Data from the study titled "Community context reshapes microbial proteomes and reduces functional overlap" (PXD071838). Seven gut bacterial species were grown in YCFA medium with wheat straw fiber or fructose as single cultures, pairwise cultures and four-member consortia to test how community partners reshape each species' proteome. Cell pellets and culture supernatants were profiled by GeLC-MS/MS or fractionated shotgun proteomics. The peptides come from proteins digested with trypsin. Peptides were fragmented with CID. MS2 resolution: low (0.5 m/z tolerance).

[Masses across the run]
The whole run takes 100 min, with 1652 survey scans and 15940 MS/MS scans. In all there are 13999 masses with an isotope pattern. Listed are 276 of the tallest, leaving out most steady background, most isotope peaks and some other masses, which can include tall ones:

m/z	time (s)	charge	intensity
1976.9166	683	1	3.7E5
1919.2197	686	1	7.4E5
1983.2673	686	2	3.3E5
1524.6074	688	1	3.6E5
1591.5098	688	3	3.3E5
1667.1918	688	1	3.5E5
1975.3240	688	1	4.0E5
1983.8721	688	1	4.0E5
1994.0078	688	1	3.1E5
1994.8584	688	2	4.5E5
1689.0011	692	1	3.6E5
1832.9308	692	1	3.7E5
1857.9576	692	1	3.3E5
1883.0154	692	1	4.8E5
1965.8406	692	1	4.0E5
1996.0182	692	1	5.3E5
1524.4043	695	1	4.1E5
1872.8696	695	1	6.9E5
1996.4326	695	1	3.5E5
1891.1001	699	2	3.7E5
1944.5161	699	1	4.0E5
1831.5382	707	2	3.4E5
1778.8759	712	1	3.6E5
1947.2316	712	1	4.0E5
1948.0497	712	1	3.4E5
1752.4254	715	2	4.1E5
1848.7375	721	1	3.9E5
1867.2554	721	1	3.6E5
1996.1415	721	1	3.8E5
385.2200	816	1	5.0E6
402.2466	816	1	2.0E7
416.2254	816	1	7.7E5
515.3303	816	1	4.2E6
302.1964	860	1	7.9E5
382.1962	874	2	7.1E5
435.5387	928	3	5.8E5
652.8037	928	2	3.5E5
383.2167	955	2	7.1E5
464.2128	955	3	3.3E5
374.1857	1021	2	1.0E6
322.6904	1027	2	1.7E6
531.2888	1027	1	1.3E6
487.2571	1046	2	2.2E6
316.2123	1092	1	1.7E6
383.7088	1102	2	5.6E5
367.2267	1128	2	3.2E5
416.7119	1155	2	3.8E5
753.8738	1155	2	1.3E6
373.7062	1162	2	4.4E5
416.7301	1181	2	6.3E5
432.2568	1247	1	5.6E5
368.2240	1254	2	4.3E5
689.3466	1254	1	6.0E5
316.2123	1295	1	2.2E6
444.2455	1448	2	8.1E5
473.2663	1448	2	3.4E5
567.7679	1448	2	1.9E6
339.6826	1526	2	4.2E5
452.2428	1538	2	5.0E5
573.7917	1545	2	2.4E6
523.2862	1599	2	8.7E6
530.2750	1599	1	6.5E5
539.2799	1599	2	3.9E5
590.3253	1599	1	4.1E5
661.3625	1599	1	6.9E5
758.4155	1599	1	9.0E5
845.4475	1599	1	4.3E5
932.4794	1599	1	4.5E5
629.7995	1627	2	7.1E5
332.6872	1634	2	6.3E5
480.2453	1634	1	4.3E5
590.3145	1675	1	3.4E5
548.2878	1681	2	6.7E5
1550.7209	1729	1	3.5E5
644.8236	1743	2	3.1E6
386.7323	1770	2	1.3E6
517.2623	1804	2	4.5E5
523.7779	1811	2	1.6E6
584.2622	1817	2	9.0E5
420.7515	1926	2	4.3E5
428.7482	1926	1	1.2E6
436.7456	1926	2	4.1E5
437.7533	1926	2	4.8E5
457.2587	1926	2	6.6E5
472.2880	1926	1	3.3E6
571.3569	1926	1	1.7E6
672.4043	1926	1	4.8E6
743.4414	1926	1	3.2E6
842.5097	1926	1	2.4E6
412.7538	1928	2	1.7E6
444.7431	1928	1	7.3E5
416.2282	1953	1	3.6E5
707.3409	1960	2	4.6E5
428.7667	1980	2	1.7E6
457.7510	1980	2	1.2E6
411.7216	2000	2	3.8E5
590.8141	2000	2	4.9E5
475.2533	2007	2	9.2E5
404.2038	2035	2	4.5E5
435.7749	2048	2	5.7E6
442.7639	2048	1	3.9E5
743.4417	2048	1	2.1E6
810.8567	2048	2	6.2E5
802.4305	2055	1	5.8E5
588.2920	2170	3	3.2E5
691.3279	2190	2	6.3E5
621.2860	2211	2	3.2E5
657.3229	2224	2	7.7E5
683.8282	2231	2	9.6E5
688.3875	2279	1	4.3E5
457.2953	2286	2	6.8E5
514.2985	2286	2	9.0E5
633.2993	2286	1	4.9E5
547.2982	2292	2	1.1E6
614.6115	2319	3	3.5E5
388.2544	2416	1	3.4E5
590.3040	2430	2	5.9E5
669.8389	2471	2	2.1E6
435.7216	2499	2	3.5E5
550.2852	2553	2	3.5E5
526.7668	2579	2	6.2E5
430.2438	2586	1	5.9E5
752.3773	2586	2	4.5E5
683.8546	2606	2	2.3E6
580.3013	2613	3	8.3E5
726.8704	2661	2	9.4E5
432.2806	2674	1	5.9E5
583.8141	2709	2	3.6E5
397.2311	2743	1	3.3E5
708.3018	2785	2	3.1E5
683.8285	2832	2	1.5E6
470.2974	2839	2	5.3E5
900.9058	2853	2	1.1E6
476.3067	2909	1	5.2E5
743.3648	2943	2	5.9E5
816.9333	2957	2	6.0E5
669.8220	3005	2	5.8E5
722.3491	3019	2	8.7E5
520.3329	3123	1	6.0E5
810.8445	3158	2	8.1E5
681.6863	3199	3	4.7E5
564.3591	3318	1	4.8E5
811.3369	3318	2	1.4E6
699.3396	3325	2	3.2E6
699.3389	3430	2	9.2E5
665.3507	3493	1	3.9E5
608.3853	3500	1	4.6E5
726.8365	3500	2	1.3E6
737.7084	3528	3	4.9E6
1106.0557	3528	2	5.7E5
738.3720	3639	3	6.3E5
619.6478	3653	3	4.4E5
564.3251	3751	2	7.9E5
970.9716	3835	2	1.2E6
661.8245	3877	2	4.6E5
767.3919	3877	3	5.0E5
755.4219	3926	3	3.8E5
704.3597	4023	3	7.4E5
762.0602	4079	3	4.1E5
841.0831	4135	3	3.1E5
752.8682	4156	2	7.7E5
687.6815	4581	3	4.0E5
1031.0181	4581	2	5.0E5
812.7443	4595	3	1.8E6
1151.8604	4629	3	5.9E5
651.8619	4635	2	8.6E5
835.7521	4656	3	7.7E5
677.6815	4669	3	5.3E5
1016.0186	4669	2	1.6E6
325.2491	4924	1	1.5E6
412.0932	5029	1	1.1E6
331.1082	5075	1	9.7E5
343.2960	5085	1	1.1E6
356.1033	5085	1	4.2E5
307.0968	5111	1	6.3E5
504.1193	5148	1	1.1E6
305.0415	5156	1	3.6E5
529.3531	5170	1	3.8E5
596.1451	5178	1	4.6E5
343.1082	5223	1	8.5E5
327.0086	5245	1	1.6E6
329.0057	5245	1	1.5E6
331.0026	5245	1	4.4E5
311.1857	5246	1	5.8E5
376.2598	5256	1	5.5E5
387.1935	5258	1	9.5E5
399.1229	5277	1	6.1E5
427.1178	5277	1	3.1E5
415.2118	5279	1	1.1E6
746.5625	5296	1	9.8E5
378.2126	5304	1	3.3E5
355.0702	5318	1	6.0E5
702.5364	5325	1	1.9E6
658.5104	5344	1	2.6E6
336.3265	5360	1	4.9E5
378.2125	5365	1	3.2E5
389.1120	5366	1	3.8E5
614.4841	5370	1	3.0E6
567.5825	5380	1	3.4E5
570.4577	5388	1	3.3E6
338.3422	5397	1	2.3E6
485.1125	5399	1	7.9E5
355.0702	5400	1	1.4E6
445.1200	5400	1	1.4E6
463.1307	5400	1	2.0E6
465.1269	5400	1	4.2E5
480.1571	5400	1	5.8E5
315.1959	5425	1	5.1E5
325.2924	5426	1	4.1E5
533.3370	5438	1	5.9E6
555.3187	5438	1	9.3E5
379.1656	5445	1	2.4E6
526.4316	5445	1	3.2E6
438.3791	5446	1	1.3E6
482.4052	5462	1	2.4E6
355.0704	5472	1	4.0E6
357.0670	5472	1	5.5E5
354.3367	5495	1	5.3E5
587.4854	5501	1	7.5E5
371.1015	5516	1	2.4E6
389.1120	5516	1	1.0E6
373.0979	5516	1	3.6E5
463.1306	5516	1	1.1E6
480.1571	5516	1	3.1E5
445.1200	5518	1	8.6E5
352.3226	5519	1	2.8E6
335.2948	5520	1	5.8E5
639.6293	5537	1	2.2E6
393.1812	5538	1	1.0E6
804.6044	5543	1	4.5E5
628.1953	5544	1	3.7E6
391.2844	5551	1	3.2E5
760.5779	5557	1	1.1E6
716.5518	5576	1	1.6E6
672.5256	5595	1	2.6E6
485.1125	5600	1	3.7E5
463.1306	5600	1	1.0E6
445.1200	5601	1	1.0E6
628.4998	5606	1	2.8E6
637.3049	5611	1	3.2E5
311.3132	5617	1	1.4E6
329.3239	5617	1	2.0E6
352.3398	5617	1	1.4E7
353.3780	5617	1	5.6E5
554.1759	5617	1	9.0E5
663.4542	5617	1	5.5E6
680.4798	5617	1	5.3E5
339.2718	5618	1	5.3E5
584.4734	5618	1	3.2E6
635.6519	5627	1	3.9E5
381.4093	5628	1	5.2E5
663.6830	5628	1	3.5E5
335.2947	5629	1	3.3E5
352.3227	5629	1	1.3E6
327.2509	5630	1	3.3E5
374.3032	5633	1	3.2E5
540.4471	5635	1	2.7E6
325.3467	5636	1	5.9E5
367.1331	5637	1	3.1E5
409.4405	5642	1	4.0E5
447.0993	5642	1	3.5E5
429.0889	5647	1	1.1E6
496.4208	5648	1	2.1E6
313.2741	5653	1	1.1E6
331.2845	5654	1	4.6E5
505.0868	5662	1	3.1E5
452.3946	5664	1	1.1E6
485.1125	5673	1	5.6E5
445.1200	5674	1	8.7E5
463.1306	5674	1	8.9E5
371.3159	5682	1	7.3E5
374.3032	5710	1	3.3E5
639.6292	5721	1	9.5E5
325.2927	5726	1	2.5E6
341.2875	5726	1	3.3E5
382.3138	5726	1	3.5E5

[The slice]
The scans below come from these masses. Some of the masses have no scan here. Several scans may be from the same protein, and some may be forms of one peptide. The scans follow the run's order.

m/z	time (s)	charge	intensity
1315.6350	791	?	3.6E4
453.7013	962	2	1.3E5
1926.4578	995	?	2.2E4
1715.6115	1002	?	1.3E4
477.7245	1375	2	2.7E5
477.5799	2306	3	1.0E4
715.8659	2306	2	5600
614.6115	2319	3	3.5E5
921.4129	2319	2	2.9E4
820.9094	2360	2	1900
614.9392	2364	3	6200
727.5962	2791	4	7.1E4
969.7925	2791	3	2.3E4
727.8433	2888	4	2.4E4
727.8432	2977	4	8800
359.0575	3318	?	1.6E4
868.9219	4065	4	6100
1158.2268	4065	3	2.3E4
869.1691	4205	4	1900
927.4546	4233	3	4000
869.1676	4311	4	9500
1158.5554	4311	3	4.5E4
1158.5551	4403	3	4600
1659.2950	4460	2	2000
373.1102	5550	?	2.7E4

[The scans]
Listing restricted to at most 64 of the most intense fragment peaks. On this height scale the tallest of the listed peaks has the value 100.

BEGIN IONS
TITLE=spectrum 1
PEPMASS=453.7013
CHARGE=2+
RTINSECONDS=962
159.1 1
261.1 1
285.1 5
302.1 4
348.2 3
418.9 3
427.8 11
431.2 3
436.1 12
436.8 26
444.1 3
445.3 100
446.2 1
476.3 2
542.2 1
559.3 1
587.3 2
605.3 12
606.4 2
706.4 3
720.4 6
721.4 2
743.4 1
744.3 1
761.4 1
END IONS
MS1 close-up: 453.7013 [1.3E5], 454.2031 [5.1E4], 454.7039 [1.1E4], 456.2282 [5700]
Rank 1: WDEQSNK
Reliability: confident
Annotated peaks: 605.3 y5; 720.4 y6; 285.1 b2-NH3; 302.1 b2; 431.2 b3; 348.2 y3; 476.3 y4; 606.4 y5 13C; 587.3 y5-H2O; 721.4 y6 13C; 542.2 b4-NH3; 559.3 b4; 261.1 y2

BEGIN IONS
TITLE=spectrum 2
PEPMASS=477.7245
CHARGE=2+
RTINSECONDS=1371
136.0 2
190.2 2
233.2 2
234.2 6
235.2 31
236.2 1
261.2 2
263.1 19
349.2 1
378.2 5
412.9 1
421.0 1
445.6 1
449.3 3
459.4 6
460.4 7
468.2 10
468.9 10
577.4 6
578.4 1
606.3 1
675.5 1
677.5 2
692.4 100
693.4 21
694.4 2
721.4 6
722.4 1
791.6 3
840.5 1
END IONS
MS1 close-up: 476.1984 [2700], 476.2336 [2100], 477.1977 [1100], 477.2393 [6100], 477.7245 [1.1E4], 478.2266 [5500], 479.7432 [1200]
Rank 1: YVDVEDSK
Reliability: confident
Annotated peaks: 692.4 y6; 235.2 a2; 693.4 y6 13C; 263.1 b2; 460.4 y4-H2O; 721.4 b6; 459.4 b4-H2O; 577.4 y5; 234.2 y2; 378.2 b3; 791.6 y7; 449.3 a4; 722.4 b6 13C; 606.3 b5; 349.2 y3

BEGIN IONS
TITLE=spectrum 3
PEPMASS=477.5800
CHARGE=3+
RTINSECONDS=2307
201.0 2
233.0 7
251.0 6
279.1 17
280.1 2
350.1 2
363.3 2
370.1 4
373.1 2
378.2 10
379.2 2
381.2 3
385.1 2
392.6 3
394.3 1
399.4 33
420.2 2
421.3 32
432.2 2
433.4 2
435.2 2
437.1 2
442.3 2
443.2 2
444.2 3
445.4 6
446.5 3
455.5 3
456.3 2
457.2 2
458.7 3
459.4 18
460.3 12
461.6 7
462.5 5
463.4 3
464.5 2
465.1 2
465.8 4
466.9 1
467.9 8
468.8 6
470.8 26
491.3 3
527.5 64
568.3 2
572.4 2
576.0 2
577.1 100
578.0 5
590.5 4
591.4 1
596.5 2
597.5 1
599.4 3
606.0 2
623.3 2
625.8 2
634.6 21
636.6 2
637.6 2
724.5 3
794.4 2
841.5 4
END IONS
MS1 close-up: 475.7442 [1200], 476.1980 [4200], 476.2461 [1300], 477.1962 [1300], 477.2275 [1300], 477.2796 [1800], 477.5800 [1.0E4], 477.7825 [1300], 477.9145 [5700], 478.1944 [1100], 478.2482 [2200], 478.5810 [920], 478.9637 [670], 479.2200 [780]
Rank 1: YDVLVGNAHVTDK
Reliability: confident
Annotated peaks: 577.1 y11++; 527.5 y10++; 421.3 y8++; 470.8 y9++; 634.6 y12++; 279.1 b2; 378.2 b3; 445.4 y4-NH3; 590.5 b5; 841.5 y8; 381.2 b7++; 599.4 y5; 491.3 b4; 379.2 b3 13C; 591.4 b5 13C

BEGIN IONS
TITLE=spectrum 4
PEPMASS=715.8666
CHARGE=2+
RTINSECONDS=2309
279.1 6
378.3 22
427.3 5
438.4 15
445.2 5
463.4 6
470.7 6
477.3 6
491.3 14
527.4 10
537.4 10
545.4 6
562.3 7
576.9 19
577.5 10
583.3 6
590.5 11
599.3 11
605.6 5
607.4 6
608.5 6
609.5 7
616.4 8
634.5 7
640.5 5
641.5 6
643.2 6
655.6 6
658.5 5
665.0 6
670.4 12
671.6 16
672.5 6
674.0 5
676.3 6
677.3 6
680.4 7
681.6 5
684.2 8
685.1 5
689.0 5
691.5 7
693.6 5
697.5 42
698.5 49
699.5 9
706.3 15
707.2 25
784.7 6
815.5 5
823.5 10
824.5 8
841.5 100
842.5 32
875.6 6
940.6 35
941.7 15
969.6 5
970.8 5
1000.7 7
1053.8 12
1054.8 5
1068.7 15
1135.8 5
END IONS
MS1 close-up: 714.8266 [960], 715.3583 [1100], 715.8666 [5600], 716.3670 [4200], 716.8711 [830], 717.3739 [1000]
The same neutral mass as scan 3, in a different charge state and at about the same time. Shared peaks include that scan's b2, b3, b4, b5, y5, y8 and y10++.
Rank 1: YDVLVGNAHVTDK
Reliability: confident
Annotated peaks: 841.5 y8; 940.6 y9; 842.5 y8 13C; 707.2 prec-H2O++; 378.3 b3; 941.7 y9 13C; 1068.7 b10; 491.3 b4; 670.4 y6; 1053.8 y10; 599.3 y5; 590.5 b5; 823.5 y8-H2O; 527.4 y10++; 562.3 a5; 279.1 b2; 463.4 a4; 445.2 y4-NH3; 969.6 b9; 815.5 b8-NH3; 1135.8 y11-NH3; 1054.8 y10 13C

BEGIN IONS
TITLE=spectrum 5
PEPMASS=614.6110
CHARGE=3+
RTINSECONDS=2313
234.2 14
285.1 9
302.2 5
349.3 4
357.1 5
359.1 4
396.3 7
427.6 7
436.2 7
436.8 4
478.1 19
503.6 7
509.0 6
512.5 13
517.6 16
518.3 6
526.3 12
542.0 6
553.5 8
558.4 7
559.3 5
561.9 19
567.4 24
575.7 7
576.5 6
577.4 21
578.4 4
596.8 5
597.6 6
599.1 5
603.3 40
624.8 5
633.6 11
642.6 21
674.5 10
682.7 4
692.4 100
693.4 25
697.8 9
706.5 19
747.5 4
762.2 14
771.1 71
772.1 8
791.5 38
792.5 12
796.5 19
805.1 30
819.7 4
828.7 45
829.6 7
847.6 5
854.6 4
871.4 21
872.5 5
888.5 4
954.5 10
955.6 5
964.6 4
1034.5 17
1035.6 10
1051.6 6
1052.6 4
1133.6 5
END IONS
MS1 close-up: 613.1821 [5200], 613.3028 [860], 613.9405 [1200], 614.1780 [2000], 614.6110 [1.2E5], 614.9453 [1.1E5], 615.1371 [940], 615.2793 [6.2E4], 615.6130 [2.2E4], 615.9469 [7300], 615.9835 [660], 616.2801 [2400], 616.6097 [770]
Compared with scan 2, the neutral mass is about 887.38 Da heavier. Shared peaks include scan 2's y2, y3, y5, y6 and y7.
Rank 1: WDEQSNKYVDVEDSK
Reliability: confident
Annotated peaks: 692.4 y6; 771.1 y13++; 828.7 y14++; 791.5 y7; 805.1 b13++; 693.4 y6 13C; 642.6 y11++; 577.4 y5; 871.4 b7-NH3; 706.5 y12++; 478.1 y4 or y8++; 1034.5 b8-NH3; 234.2 y2; 526.3 b8++; 792.5 y7 13C; 633.6 b10++ or y11-H2O++; 954.5 y8; 1035.6 b8-NH3 13C; 396.3 y7++; 575.7 b9++; 1051.6 b8; 542.0 y9++; 955.6 y8 13C; 302.2 b2; 872.5 b7-NH3 13C; 599.1 y10++; 888.5 b7; 349.3 y3; 1052.6 b8 13C; 747.5 b12++; 578.4 y5 13C

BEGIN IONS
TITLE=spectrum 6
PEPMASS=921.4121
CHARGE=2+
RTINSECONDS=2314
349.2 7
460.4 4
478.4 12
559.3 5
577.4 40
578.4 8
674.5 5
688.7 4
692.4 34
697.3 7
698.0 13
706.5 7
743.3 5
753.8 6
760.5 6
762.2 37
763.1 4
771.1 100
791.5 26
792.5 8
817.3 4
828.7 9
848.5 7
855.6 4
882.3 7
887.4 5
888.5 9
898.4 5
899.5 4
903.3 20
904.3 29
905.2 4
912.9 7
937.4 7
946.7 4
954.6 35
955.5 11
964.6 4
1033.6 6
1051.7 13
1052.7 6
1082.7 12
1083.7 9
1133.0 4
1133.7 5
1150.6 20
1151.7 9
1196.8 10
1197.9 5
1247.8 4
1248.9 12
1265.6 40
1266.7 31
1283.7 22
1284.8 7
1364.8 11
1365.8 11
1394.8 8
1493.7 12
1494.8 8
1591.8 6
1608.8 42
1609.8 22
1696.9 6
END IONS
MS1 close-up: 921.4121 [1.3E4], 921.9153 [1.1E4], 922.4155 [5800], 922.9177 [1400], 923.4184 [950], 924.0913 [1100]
Same neutral mass as scan 5, at another charge and at about the same time. Recurring here: scan 5's y3, y5, y6, y7, y8, y12++, y13++ and y14++.
Rank 1: WDEQSNKYVDVEDSK
Reliability: confident
Annotated peaks: 771.1 y13++; 1608.8 b13; 1265.6 b10; 577.4 y5; 762.2 y13-H2O++; 954.6 y8; 692.4 y6; 1266.7 b10 13C; 791.5 y7; 1609.8 b13 13C; 1283.7 y11; 1150.6 b9; 1051.7 b8; 1493.7 b12; 1082.7 y9; 478.4 y4; 955.5 y8 13C; 1364.8 b11; 1365.8 b11 13C; 1196.8 y10; 828.7 y14++; 1083.7 y9 13C; 1151.7 b9 13C; 888.5 b7; 578.4 y5 13C; 1494.8 b12 13C; 792.5 y7 13C; 1394.8 y12-NH3; 1284.8 y11 13C; 706.5 y12++; 349.2 y3; 848.5 b14++; 1591.8 b13-NH3; 1052.7 b8 13C; 1033.6 b8-H2O; 760.5 b6; 1133.7 b9-NH3; 743.3 b6-NH3; 1197.9 y10 13C; 460.4 y4-H2O

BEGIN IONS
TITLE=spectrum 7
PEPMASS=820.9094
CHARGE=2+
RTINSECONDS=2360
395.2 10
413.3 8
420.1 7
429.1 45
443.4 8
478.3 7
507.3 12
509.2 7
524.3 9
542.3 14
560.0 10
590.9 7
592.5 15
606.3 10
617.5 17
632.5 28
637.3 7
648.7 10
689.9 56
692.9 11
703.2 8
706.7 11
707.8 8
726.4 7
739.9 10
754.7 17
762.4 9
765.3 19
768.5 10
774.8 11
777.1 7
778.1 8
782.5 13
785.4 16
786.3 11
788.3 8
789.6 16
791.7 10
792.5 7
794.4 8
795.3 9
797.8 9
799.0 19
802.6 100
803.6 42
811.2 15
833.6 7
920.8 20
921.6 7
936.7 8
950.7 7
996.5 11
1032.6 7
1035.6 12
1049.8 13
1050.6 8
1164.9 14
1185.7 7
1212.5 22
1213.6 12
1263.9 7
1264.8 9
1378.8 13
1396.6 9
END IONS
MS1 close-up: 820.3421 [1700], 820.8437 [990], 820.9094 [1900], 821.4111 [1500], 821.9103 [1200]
Against scan 2, the neutral mass is about 686.37 Da heavier. The peaks in common include that scan's b5. Moved by the same mass: that scan's y2 to 920.8 (y8 here), y3 to 1035.6 (y9 here), y5 to 1263.9 (y11 here), y6 to 1378.8 (y12 here).
Rank 1: YVDVEDSKIYPGQK
Reliability: confident
Annotated peaks: 689.9 y12++; 429.1 y4; 632.5 y11++; 1212.5 b10; 920.8 y8; 592.5 y5; 1164.9 y10; 1049.8 b9; 1378.8 y12; 1035.6 y9; 1213.6 b10 13C; 606.3 b5; 1050.6 b9 13C; 936.7 b8; 1032.6 b9-NH3; 833.6 y7; 1263.9 y11

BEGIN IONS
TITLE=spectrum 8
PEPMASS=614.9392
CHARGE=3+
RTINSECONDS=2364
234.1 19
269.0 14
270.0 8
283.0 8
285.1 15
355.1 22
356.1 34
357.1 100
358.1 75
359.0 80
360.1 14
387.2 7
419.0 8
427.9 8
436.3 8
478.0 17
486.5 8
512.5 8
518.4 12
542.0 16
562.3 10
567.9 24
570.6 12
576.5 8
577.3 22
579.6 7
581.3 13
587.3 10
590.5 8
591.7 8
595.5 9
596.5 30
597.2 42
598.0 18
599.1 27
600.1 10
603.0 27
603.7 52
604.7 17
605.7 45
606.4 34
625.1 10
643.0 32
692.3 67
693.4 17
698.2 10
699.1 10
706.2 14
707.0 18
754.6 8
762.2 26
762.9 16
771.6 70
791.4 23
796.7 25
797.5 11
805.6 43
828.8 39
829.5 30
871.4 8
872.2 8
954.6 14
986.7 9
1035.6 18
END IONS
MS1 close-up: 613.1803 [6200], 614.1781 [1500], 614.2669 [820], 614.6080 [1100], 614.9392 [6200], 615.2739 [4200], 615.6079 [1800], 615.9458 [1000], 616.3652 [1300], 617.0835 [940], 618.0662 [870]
Against scan 5, this peptide measures about 0.98 Da heavier. The peaks in common include scan 5's y6, y7, y8, y9++, y11++, y12++, y13++ and y14++.
Rank 1: WDEQSN(deam)KYVDVEDSK
Reliability: probable
Next best: WDEQ(deam)SNKYVDVEDSK, unlikely
Annotated peaks, taking the likeliest candidate: 771.6 y13++; 692.3 y6; 805.6 b13++; 828.8 y14++; 643.0 y11++; 791.4 y7; 577.3 y5; 234.1 y2; 707.0 y12++; 478.0 y8++ or y4; 693.4 y6 13C; 542.0 y9++; 954.6 y8; 436.3 b7-H2O++; 576.5 b9++; 871.4 b7-H2O; 387.2 y7-H2O++

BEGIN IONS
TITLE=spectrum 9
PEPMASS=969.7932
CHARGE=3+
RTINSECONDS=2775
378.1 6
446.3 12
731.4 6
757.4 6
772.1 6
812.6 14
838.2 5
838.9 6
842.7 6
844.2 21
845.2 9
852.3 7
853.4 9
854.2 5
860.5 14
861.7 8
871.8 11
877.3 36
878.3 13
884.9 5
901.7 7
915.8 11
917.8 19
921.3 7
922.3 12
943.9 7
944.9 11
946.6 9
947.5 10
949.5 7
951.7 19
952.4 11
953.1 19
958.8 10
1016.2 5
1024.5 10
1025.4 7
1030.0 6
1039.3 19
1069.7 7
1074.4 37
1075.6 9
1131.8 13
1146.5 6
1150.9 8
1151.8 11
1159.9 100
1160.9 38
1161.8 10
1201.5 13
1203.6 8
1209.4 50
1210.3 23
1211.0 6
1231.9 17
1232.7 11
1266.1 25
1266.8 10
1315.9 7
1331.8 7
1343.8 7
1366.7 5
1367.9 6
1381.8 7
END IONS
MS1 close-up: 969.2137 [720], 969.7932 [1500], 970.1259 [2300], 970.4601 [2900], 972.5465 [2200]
Against scan 3, the neutral mass is about 1476.64 Da heavier. Shared peaks include scan 3's b3. Moved by the same mass, divided by the ion's charge: scan 3's y8++ to 1159.9 (y21++ here), y9++ to 1209.4 (y22++ here), y10++ to 1266.1 (y23++ here).
Rank 1: YDVLVGNAHVTDKEYEVDENGNPTTK
Reliability: probable
Annotated peaks: 1159.9 y21++; 1209.4 y22++; 1074.4 y10 or y19++; 877.3 y24+++; 1266.1 y23++; 844.2 b15-H2O++ or y23+++; 917.8 b16++; 1231.9 b22++; 812.6 y14++; 860.5 y8; 446.3 y4; 1024.5 b18++; 853.4 b15++; 1203.6 y11; 861.7 y8 13C; 731.4 y7; 378.1 b3; 1366.7 y12

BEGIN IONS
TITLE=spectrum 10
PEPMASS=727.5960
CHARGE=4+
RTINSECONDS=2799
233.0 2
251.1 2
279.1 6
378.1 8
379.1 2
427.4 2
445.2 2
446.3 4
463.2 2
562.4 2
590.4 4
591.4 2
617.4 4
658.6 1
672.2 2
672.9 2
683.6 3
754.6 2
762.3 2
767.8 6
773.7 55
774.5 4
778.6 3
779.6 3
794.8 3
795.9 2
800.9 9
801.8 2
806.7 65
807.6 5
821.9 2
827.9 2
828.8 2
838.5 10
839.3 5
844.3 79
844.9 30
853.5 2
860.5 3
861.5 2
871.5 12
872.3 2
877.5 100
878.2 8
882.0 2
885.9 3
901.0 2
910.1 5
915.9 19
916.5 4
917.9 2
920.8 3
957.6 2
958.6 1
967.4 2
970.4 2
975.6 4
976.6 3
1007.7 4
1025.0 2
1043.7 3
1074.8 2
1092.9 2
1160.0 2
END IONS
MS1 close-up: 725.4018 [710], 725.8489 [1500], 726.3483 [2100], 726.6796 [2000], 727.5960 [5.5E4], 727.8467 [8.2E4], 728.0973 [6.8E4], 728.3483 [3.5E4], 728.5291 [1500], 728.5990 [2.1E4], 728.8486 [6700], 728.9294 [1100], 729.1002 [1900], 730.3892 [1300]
Same neutral mass as scan 9, in a different charge state and at about the same time. Shared peaks include that scan's b3, y4, y8 and y24+++.
Rank 1: YDVLVGNAHVTDKEYEVDENGNPTTK
Reliability: confident
Annotated peaks: 877.5 y24+++; 844.3 y23+++ or b15-H2O++; 806.7 y22+++; 773.7 y21+++; 915.9 y25+++; 871.5 y24-H2O+++ or y24-NH3+++; 838.5 y23-H2O+++ or y23-NH3+++; 378.1 b3; 279.1 b2; 446.3 y4; 617.4 y6; 590.4 b5; 975.6 y9; 860.5 y8; 976.6 y9 13C; 251.1 a2; 379.1 b3 13C; 861.5 y8 13C; 591.4 b5 13C

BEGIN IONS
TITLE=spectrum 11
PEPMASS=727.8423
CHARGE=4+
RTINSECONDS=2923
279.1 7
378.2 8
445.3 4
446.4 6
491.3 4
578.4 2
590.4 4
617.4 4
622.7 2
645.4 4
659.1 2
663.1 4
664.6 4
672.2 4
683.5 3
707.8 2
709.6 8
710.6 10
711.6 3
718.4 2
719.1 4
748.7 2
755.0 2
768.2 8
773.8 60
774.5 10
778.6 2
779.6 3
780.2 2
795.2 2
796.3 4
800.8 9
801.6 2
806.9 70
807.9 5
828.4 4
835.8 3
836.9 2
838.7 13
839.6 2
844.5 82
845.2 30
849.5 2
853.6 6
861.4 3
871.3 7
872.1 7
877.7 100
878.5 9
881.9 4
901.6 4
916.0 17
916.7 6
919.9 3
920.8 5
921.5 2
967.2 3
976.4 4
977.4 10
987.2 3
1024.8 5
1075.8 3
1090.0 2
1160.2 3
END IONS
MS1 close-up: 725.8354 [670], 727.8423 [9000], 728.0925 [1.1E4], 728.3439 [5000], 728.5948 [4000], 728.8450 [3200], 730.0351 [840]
Relative to scan 9, the neutral mass is about 0.98 Da heavier. Shared peaks include that scan's b3, y4, y21++ and y24+++.
Rank 1: YDVLVGNAHVTDKEYEVDEN(deam)GNPTTK
Reliability: probable
Annotated peaks: 877.7 y24+++; 806.9 y22+++; 773.8 y21+++; 838.7 y23-H2O+++; 800.8 y22-H2O+++; 378.2 b3; 279.1 b2; 446.4 y4; 590.4 b5; 491.3 b4; 617.4 y6; 976.4 y9; 967.2 b17++; 1160.2 y21++

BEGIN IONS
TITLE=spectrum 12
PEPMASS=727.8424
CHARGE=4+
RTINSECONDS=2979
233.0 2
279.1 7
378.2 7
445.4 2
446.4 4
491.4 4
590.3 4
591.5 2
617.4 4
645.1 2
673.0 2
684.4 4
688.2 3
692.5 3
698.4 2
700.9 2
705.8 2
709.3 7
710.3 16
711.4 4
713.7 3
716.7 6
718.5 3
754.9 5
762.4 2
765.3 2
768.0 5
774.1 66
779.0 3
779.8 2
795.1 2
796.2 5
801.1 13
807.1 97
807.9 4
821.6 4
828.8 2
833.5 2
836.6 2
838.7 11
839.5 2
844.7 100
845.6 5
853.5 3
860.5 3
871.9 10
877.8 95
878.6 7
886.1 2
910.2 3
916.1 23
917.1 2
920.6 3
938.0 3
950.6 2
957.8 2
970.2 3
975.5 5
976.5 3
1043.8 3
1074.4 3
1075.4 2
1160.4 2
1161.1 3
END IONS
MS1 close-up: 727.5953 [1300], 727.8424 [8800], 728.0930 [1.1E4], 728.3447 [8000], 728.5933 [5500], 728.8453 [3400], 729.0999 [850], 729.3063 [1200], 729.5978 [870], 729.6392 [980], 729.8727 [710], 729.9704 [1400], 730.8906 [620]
The same precursor as scan 11. A modification may sit on another residue here, which would move the fragments between the two sites. Recurring here: that scan's b3, b4, b5, y4, y6, y21+++, y22+++ and y24+++.
Rank 1: YDVLVGN(deam)AHVTDKEYEVDENGNPTTK
Reliability: likely
Next best: YDVLVGNAHVTDKEYEVDEN(deam)GNPTTK, unlikely
Annotated peaks, taking the likeliest candidate: 844.7 y23+++; 807.1 y22+++; 877.8 y24+++; 774.1 y21+++; 916.1 y25+++; 710.3 y19-H2O+++; 801.1 y22-H2O+++ or y22-NH3+++; 838.7 y23-H2O+++; 871.9 y24-NH3+++ or y24-H2O+++; 279.1 b2; 378.2 b3; 975.5 y9; 446.4 y4; 590.3 b5; 491.4 b4; 617.4 y6; 853.5 b15++; 976.5 y9 13C; 920.6 y16++; 860.5 y8; 762.4 b7; 833.5 b8

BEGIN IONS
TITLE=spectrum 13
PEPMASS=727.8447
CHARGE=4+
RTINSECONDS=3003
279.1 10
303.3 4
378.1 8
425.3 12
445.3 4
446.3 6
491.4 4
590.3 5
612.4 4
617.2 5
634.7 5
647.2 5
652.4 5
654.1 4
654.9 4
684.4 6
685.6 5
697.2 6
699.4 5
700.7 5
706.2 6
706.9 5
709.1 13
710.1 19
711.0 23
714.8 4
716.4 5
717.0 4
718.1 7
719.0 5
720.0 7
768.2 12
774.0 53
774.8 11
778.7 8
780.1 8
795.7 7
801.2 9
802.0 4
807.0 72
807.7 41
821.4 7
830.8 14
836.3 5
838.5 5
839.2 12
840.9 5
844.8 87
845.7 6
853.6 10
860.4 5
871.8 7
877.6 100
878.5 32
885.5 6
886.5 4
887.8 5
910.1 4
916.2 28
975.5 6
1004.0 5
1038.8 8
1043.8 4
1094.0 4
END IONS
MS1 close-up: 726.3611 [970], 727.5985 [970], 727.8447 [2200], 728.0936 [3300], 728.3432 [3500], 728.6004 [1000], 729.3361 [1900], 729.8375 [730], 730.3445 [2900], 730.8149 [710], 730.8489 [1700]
Rank 1: YDVLVGNAHVTDKEYEVDENGNPTTK selected as M+1
Reliability: unlikely
Next best: YDVLVGN(deam)AHVTDKEYEVDENGNPTTK, unlikely; YDVLVGNAHVTDKEYEVDEN(deam)GNPTTK, unlikely
Annotated peaks, taking the likeliest candidate: 877.6 y24+++; 279.1 b2; 1038.8 y18++; 378.1 b3; 975.5 y9; 446.3 y4; 617.2 y6; 590.3 b5; 706.9 b13++; 860.4 y8; 491.4 b4

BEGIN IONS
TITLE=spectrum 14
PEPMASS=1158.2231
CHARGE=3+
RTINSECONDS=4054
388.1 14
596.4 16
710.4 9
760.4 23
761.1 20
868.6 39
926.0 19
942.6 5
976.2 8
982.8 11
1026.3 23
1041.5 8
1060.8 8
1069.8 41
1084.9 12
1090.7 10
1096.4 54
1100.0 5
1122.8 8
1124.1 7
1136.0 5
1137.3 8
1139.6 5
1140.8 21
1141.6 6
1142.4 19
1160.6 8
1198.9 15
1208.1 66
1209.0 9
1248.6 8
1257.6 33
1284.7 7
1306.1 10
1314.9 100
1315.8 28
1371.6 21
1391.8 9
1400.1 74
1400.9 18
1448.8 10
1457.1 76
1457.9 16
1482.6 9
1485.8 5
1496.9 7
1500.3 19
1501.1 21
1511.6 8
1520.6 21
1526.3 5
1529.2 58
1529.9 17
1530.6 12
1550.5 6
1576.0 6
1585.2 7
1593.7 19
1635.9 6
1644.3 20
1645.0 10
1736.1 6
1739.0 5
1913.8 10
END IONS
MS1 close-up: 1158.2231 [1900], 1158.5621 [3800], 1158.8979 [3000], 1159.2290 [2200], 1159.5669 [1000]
Rank 1: SVTEGSNGIDVIYSSLDTDTNITSTQTAVDGRR
Reliability: confident
Annotated peaks: 1314.9 y24++; 1457.1 y27++; 1400.1 y26++; 1208.1 y22++; 1529.2 y29++; 1096.4 y31+++; 1069.8 y20++; 868.6 y16++; 1257.6 y23++; 1026.3 y19++; 760.4 y14++; 1371.6 y25++; 1644.3 y31++; 1500.3 y28++; 926.0 y17++; 1593.7 y30++; 596.4 y11++; 1198.9 y22-H2O++ or y22-NH3++; 388.1 y3 or y7++; 1084.9 b21++; 982.8 y18++; 1090.7 y10; 1306.1 y24-NH3++ or y24-H2O++; 1391.8 b27-H2O++; 1041.5 b11-H2O; 942.6 b10-H2O; 1485.8 b29++

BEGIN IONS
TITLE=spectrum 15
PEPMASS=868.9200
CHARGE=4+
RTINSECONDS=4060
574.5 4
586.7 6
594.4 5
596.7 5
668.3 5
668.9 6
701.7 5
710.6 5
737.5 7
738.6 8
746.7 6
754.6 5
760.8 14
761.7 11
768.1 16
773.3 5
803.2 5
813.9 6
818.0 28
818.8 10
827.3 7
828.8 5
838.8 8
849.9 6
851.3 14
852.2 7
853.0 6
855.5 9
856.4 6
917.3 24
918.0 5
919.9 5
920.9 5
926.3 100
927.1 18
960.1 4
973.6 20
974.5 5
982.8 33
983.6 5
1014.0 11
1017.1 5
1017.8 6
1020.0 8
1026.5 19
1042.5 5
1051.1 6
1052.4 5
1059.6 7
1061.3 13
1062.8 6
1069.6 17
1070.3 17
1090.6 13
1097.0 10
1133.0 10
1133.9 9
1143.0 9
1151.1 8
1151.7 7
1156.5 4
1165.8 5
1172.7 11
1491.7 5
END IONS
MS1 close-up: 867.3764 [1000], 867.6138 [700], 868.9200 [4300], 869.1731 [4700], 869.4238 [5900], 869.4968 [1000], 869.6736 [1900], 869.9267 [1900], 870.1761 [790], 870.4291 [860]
The same neutral mass as scan 14, in a different charge state and at about the same time. The peaks in common include that scan's y10, y14++, y17++, y18++, y19++ and y20++.
Rank 1: SVTEGSNGIDVIYSSLDTDTNITSTQTAVDGRR
Reliability: probable
Annotated peaks: 926.3 y17++; 982.8 y18++; 818.0 y15++; 973.6 y18-H2O++; 1026.5 y19++; 1069.6 y20++; 768.1 y21+++; 760.8 y14++; 1090.6 y10; 1172.7 b12; 1151.1 y21++; 1059.6 b11; 827.3 b9-H2O; 1042.5 b11-NH3; 919.9 b18++

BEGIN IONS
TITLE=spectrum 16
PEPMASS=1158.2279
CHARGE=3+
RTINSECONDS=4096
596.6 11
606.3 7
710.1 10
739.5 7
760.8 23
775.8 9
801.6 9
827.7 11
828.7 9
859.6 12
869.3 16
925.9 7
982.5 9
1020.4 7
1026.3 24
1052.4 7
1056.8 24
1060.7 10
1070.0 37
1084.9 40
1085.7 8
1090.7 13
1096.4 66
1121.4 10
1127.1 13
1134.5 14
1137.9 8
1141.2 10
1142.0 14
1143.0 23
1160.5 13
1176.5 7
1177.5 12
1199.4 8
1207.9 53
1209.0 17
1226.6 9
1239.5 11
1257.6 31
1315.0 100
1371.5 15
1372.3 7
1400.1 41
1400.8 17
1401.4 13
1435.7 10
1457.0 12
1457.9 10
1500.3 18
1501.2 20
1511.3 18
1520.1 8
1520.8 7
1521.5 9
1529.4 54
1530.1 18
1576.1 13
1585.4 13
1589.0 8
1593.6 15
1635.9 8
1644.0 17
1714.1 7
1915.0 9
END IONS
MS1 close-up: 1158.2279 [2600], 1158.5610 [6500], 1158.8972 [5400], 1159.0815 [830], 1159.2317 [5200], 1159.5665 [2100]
Same neutral mass as scan 15, at another charge. Recurring here: scan 15's y10, y17++, y18++, y19++ and y20++.
Rank 1: SVTEGSNGIDVIYSSLDTDTNITSTQTAVDGRR
Reliability: confident
Annotated peaks: 1315.0 y24++; 1096.4 y31+++; 1207.9 y22++; 1400.1 y26++; 1084.9 b21++; 1070.0 y20++; 1257.6 y23++; 1026.3 y19++; 1500.3 y28++; 1644.0 y31++; 1400.8 b27++ or y13-H2O; 869.3 b17++; 1593.6 y30++; 1371.5 y25++; 1142.0 b22++ or y21-H2O++; 1090.7 y10; 1457.0 y27++; 859.6 y16-H2O++; 596.6 y11++; 710.1 y13++; 1060.7 y20-H2O++; 1226.6 b24-H2O++; 982.5 y18++; 925.9 y17++

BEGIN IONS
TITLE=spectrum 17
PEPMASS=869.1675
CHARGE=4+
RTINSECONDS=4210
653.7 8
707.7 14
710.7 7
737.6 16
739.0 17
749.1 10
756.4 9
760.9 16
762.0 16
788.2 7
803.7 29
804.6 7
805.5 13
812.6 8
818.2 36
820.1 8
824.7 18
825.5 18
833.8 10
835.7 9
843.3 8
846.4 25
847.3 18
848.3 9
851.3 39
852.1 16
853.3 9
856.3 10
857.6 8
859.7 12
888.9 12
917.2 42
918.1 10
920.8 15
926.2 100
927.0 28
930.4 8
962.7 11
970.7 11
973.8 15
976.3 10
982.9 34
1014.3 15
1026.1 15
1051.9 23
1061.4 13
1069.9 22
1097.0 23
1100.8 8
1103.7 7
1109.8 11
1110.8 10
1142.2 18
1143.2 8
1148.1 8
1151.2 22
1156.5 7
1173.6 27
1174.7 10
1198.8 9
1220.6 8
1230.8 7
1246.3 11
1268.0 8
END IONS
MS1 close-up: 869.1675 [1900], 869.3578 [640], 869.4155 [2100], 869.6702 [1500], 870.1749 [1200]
Rank 1: SVTEGSN(deam)GIDVIYSSLDTDTNITSTQTAVDGRR
Reliability: unlikely
Next best: SVTEGSNGIDVIYSSLDTDTN(deam)ITSTQTAVDGRR, unlikely; SVTEGSNGIDVIYSSLDTDTNITSTQ(deam)TAVDGRR, unlikely
Annotated peaks, taking the likeliest candidate: 926.2 y17++; 818.2 y15++; 982.9 y18++; 1173.6 b12; 846.4 b9; 1151.2 y21++; 1142.2 b22++ or y21-H2O++; 920.8 b18++; 1026.1 y19++; 1174.7 b12 13C; 812.6 b16++; 1156.5 b12-NH3

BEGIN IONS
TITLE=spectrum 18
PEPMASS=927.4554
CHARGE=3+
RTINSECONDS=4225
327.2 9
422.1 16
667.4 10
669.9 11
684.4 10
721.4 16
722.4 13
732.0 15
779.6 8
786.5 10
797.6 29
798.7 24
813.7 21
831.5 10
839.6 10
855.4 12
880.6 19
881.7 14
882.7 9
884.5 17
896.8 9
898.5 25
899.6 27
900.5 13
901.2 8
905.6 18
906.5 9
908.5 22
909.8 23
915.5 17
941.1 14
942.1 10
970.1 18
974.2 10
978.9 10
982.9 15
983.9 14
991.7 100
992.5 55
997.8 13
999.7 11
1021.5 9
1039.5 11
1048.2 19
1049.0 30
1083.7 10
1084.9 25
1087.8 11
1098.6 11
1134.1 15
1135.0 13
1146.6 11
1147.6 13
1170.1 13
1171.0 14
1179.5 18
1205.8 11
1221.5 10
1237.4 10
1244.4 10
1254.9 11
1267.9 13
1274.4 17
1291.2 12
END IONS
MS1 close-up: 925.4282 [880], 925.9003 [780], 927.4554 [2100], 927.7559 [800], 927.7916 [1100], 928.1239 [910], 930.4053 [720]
Rank 1: AQAVAATAITPSTTGYQFDYWIM(ox)QK selected as M+2
Reliability: confident
Annotated peaks: 991.7 y16++; 797.6 b9; 898.5 b10; 880.6 b10-H2O; 1048.2 y17++; 1274.4 y9; 884.5 y6; 721.4 y5; 422.1 y3; 1134.1 y19++; 941.1 y15++; 881.7 b10-H2O 13C; 999.7 y7; 1254.9 y22++; 1146.6 y8; 667.4 b8-NH3; 684.4 b8; 1083.7 y18++

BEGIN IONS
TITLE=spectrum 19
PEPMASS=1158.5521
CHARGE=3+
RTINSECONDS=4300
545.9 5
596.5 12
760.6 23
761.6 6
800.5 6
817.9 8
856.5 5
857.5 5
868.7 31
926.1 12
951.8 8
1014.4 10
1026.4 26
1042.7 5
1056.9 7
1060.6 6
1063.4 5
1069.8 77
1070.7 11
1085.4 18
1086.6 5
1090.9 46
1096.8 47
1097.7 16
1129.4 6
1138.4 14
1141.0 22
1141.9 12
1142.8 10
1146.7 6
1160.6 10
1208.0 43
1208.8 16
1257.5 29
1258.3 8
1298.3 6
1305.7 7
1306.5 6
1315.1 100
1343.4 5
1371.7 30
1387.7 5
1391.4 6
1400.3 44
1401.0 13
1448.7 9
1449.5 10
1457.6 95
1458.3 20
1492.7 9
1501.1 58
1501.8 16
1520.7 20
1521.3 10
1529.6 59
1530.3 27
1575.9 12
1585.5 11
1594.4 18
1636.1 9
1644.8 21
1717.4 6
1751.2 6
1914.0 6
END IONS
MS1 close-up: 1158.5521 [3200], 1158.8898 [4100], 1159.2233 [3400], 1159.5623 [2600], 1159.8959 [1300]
Relative to scan 16, the neutral mass is about 0.97 Da heavier. The peaks in common include scan 16's y19++, y20++, y22++, y23++, y24++, y25++, y26++ and y31+++.
Rank 1: SVTEGSNGIDVIYSSLDTDTN(deam)ITSTQTAVDGRR
Reliability: possible
Next best: SVTEGSNGIDVIYSSLDTDTNITSTQ(deam)TAVDGRR, unlikely
Annotated peaks, taking the likeliest candidate: 1315.1 y24++; 1457.6 y27++; 1069.8 y20++; 1529.6 y29++; 1501.1 y28++; 1096.8 y31+++; 1400.3 y26++; 1208.0 y22++; 868.7 y16++; 1371.7 y25++; 1257.5 y23++; 1026.4 y19++; 1644.8 y31++; 1520.7 y14; 1085.4 b21++; 1401.0 b27++; 596.5 y11++; 1492.7 b15-NH3; 1391.4 y26-H2O++; 545.9 y10++

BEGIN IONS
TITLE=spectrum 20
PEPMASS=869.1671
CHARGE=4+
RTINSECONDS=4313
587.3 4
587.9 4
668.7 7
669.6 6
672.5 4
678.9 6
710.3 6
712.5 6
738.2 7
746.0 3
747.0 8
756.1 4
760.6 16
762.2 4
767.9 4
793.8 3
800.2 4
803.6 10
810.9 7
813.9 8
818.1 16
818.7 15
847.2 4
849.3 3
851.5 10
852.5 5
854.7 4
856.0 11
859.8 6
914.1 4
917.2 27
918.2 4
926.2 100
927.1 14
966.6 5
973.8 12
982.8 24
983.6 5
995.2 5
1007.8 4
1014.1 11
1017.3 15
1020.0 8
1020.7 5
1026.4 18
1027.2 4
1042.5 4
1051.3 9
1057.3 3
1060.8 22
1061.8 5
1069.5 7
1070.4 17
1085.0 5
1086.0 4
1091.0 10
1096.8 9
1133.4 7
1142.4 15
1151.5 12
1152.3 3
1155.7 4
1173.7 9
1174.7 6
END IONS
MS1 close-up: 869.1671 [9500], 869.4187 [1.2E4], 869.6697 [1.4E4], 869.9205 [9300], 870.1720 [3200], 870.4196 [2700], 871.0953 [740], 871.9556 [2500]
Relative to scan 16, this peptide measures about 0.98 Da heavier. Recurring here: scan 16's y17++, y18++ and y19++.
Rank 1: SVTEGSN(deam)GIDVIYSSLDTDTNITSTQTAVDGRR
Reliability: likely
Annotated peaks: 926.2 y17++; 917.2 y17-H2O++; 982.8 y18++; 1060.8 b11; 1026.4 y19++; 818.1 y15++; 760.6 y14++; 1017.3 y19-H2O++; 1142.4 b22++ or y21-H2O++; 1151.5 y21++; 973.8 y18-H2O++; 803.6 b16-H2O++; 1091.0 y10 or y31-H2O+++; 1173.7 b12 or y11-H2O; 1061.8 b11 13C

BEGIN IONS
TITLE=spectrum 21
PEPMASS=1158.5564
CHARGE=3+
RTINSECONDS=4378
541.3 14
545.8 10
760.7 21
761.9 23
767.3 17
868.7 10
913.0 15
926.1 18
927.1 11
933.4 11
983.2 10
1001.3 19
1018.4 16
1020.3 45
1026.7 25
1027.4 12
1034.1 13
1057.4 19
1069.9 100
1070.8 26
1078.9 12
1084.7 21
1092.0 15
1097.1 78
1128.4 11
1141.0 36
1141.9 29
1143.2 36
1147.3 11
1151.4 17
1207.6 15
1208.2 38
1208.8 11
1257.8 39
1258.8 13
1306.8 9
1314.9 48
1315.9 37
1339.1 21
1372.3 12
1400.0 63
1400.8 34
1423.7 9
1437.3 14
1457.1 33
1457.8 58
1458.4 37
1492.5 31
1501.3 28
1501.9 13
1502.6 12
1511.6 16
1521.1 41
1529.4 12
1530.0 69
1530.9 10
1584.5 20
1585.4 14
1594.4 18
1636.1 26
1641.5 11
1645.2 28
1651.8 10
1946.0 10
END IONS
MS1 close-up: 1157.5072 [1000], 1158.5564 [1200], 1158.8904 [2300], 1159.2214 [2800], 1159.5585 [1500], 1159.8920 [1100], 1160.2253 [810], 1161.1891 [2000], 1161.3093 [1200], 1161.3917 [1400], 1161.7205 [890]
Compared with scan 16, the neutral mass is about 0.99 Da heavier. Recurring here: that scan's y19++, y20++, y22++, y23++, y24++, y26++ and y27++.
Rank 1: SVTEGSNGIDVIYSSLDTDTN(deam)ITSTQTAVDGRR
Reliability: possible
Next best: SVTEGSNGIDVIYSSLDTDTNITSTQ(deam)TAVDGRR, unlikely
Annotated peaks, taking the likeliest candidate: 1069.9 y20++; 1400.0 y26++; 1314.9 y24++; 1020.3 y29+++; 1257.8 y23++; 1208.2 y22++; 1457.1 y27++; 1026.7 y19++; 1151.4 y21++; 1529.4 y29++; 1641.5 b32-H2O++; 545.8 y10++; 983.2 y18++

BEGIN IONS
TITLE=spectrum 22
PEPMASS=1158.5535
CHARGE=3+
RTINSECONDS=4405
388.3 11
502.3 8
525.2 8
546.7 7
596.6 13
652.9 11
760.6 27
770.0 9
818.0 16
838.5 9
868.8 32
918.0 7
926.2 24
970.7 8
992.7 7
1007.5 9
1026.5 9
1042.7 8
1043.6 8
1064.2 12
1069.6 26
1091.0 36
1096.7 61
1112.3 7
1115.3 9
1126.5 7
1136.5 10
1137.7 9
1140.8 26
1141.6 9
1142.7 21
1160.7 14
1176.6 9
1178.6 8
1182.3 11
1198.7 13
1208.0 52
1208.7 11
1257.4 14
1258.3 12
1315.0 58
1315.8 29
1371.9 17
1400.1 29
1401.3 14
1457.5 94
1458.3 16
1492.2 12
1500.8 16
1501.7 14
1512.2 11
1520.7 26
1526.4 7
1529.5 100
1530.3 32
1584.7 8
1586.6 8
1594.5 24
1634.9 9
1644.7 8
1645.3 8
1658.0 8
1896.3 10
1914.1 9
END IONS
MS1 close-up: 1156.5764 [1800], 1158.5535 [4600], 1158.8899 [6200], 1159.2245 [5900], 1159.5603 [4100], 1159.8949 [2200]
Rank 1: SVTEGSNGIDVIYSSLDTDTN(deam)ITSTQTAVDGRR
Reliability: possible
Next best: SVTEGSNGIDVIYSSLDTDTNITSTQ(deam)TAVDGRR, unlikely; SVTEGSN(deam)GIDVIYSSLDTDTNITSTQTAVDGRR, unlikely
Annotated peaks, taking the likeliest candidate: 1529.5 y29++; 1457.5 y27++; 1096.7 y31+++; 1315.0 y24++; 1208.0 y22++; 868.8 y16++; 1400.1 y26++; 1520.7 y14; 1371.9 y25++; 1500.8 y28++; 596.6 y11++; 388.3 y3; 652.9 y12++; 1026.5 y19++; 502.3 y9++; 1584.7 y30-H2O++; 1644.7 y31++

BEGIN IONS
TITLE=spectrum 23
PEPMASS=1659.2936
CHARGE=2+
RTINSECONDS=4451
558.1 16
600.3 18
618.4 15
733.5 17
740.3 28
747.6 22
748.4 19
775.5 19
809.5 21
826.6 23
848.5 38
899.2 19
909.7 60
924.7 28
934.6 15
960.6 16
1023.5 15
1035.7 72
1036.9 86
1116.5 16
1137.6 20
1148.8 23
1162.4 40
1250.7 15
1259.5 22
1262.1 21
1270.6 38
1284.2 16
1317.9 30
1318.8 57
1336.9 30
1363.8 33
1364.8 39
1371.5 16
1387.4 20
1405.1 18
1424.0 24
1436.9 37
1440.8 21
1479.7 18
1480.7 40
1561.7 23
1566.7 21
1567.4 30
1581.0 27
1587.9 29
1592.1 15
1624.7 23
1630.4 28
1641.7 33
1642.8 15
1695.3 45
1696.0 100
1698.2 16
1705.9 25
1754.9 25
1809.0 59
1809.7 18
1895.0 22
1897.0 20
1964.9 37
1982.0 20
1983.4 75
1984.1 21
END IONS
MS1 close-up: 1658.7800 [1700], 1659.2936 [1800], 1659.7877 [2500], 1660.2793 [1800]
Rank 1: SVTEGSNGIDVIYSSLDTDTN(deam)ITSTQTAVDGR
Reliability: possible
Next best: SVTEGSNGIDVIYSSLDTDTNITSTQTAVDGR selected as M+1, unlikely; SVTEGSN(deam)GIDVIYSSLDTDTNITSTQTAVDGR, unlikely
Annotated peaks, taking the likeliest candidate: 1696.0 y16; 1983.4 y19; 1035.7 y10; 1809.0 y17; 1318.8 b13-NH3; 1364.8 y13; 848.5 y16++; 1317.9 b13-H2O; 1581.0 y15; 1148.8 y11; 1566.7 y30++; 1479.7 y14; 960.6 b10; 618.4 y6; 934.6 y9

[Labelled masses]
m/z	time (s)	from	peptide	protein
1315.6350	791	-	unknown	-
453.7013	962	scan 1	WDEQSNK	Listeria/Bacterioides repeat-containing protein (A0A1M6DFM6)
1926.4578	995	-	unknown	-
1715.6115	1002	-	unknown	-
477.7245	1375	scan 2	YVDVEDSK	Listeria/Bacterioides repeat-containing protein (A0A1M6DFM6)
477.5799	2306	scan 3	YDVLVGNAHVTDK	Listeria/Bacterioides repeat-containing protein (A0A1M6DFM6)
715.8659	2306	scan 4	YDVLVGNAHVTDK	Listeria/Bacterioides repeat-containing protein (A0A1M6DFM6)
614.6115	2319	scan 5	WDEQSNKYVDVEDSK	Listeria/Bacterioides repeat-containing protein (A0A1M6DFM6)
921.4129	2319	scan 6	WDEQSNKYVDVEDSK	Listeria/Bacterioides repeat-containing protein (A0A1M6DFM6)
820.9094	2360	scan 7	YVDVEDSKIYPGQK	Listeria/Bacterioides repeat-containing protein (A0A1M6DFM6)
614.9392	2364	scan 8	WDEQSN(deam)KYVDVEDSK (site uncertain)	Listeria/Bacterioides repeat-containing protein (A0A1M6DFM6)
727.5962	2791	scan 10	YDVLVGNAHVTDKEYEVDENGNPTTK	Listeria/Bacterioides repeat-containing protein (A0A1M6DFM6)
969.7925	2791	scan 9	YDVLVGNAHVTDKEYEVDENGNPTTK	Listeria/Bacterioides repeat-containing protein (A0A1M6DFM6)
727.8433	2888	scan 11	YDVLVGNAHVTDKEYEVDEN(deam)GNPTTK	Listeria/Bacterioides repeat-containing protein (A0A1M6DFM6)
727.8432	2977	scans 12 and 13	YDVLVGN(deam)AHVTDKEYEVDENGNPTTK (site uncertain)	Listeria/Bacterioides repeat-containing protein (A0A1M6DFM6)
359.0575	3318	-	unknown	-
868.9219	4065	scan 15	SVTEGSNGIDVIYSSLDTDTNITSTQTAVDGRR	Listeria/Bacterioides repeat-containing protein (A0A1M6DFM6)
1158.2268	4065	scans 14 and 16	SVTEGSNGIDVIYSSLDTDTNITSTQTAVDGRR	Listeria/Bacterioides repeat-containing protein (A0A1M6DFM6)
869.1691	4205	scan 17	SVTEGSN(deam)GIDVIYSSLDTDTNITSTQTAVDGRR (only a guess)	Listeria/Bacterioides repeat-containing protein (A0A1M6DFM6), if the peptide is right
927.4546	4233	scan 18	AQAVAATAITPSTTGYQFDYWIM(ox)QK selected as M+2	Listeria/Bacterioides repeat-containing protein (A0A1M6DFM6)
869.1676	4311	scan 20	SVTEGSN(deam)GIDVIYSSLDTDTNITSTQTAVDGRR (uncertain)	Listeria/Bacterioides repeat-containing protein (A0A1M6DFM6), if the peptide is right
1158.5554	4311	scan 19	SVTEGSNGIDVIYSSLDTDTN(deam)ITSTQTAVDGRR (uncertain)	Listeria/Bacterioides repeat-containing protein (A0A1M6DFM6), if the peptide is right
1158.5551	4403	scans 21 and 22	SVTEGSNGIDVIYSSLDTDTN(deam)ITSTQTAVDGRR (uncertain)	Listeria/Bacterioides repeat-containing protein (A0A1M6DFM6), if the peptide is right
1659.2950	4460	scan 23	SVTEGSNGIDVIYSSLDTDTN(deam)ITSTQTAVDGR (only a guess)	Listeria/Bacterioides repeat-containing protein (A0A1M6DFM6), if the peptide is right
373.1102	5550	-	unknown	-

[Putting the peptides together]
- Scans 1, 2, 3, 4, 5, 6, 7, 8, 9, 10, 11, 12, 14, 15, 16, 18 and 22: 8 peptides of Listeria/Bacterioides repeat-containing protein (SAMN02745229_03511, A0A1M6DFM6, Butyrivibrio fibrisolvens). These scans cover residues 1308-1340 and 1345-1416 of its 1639 residues. Scans 13, 17, 19, 20, 21 and 23 may belong here too.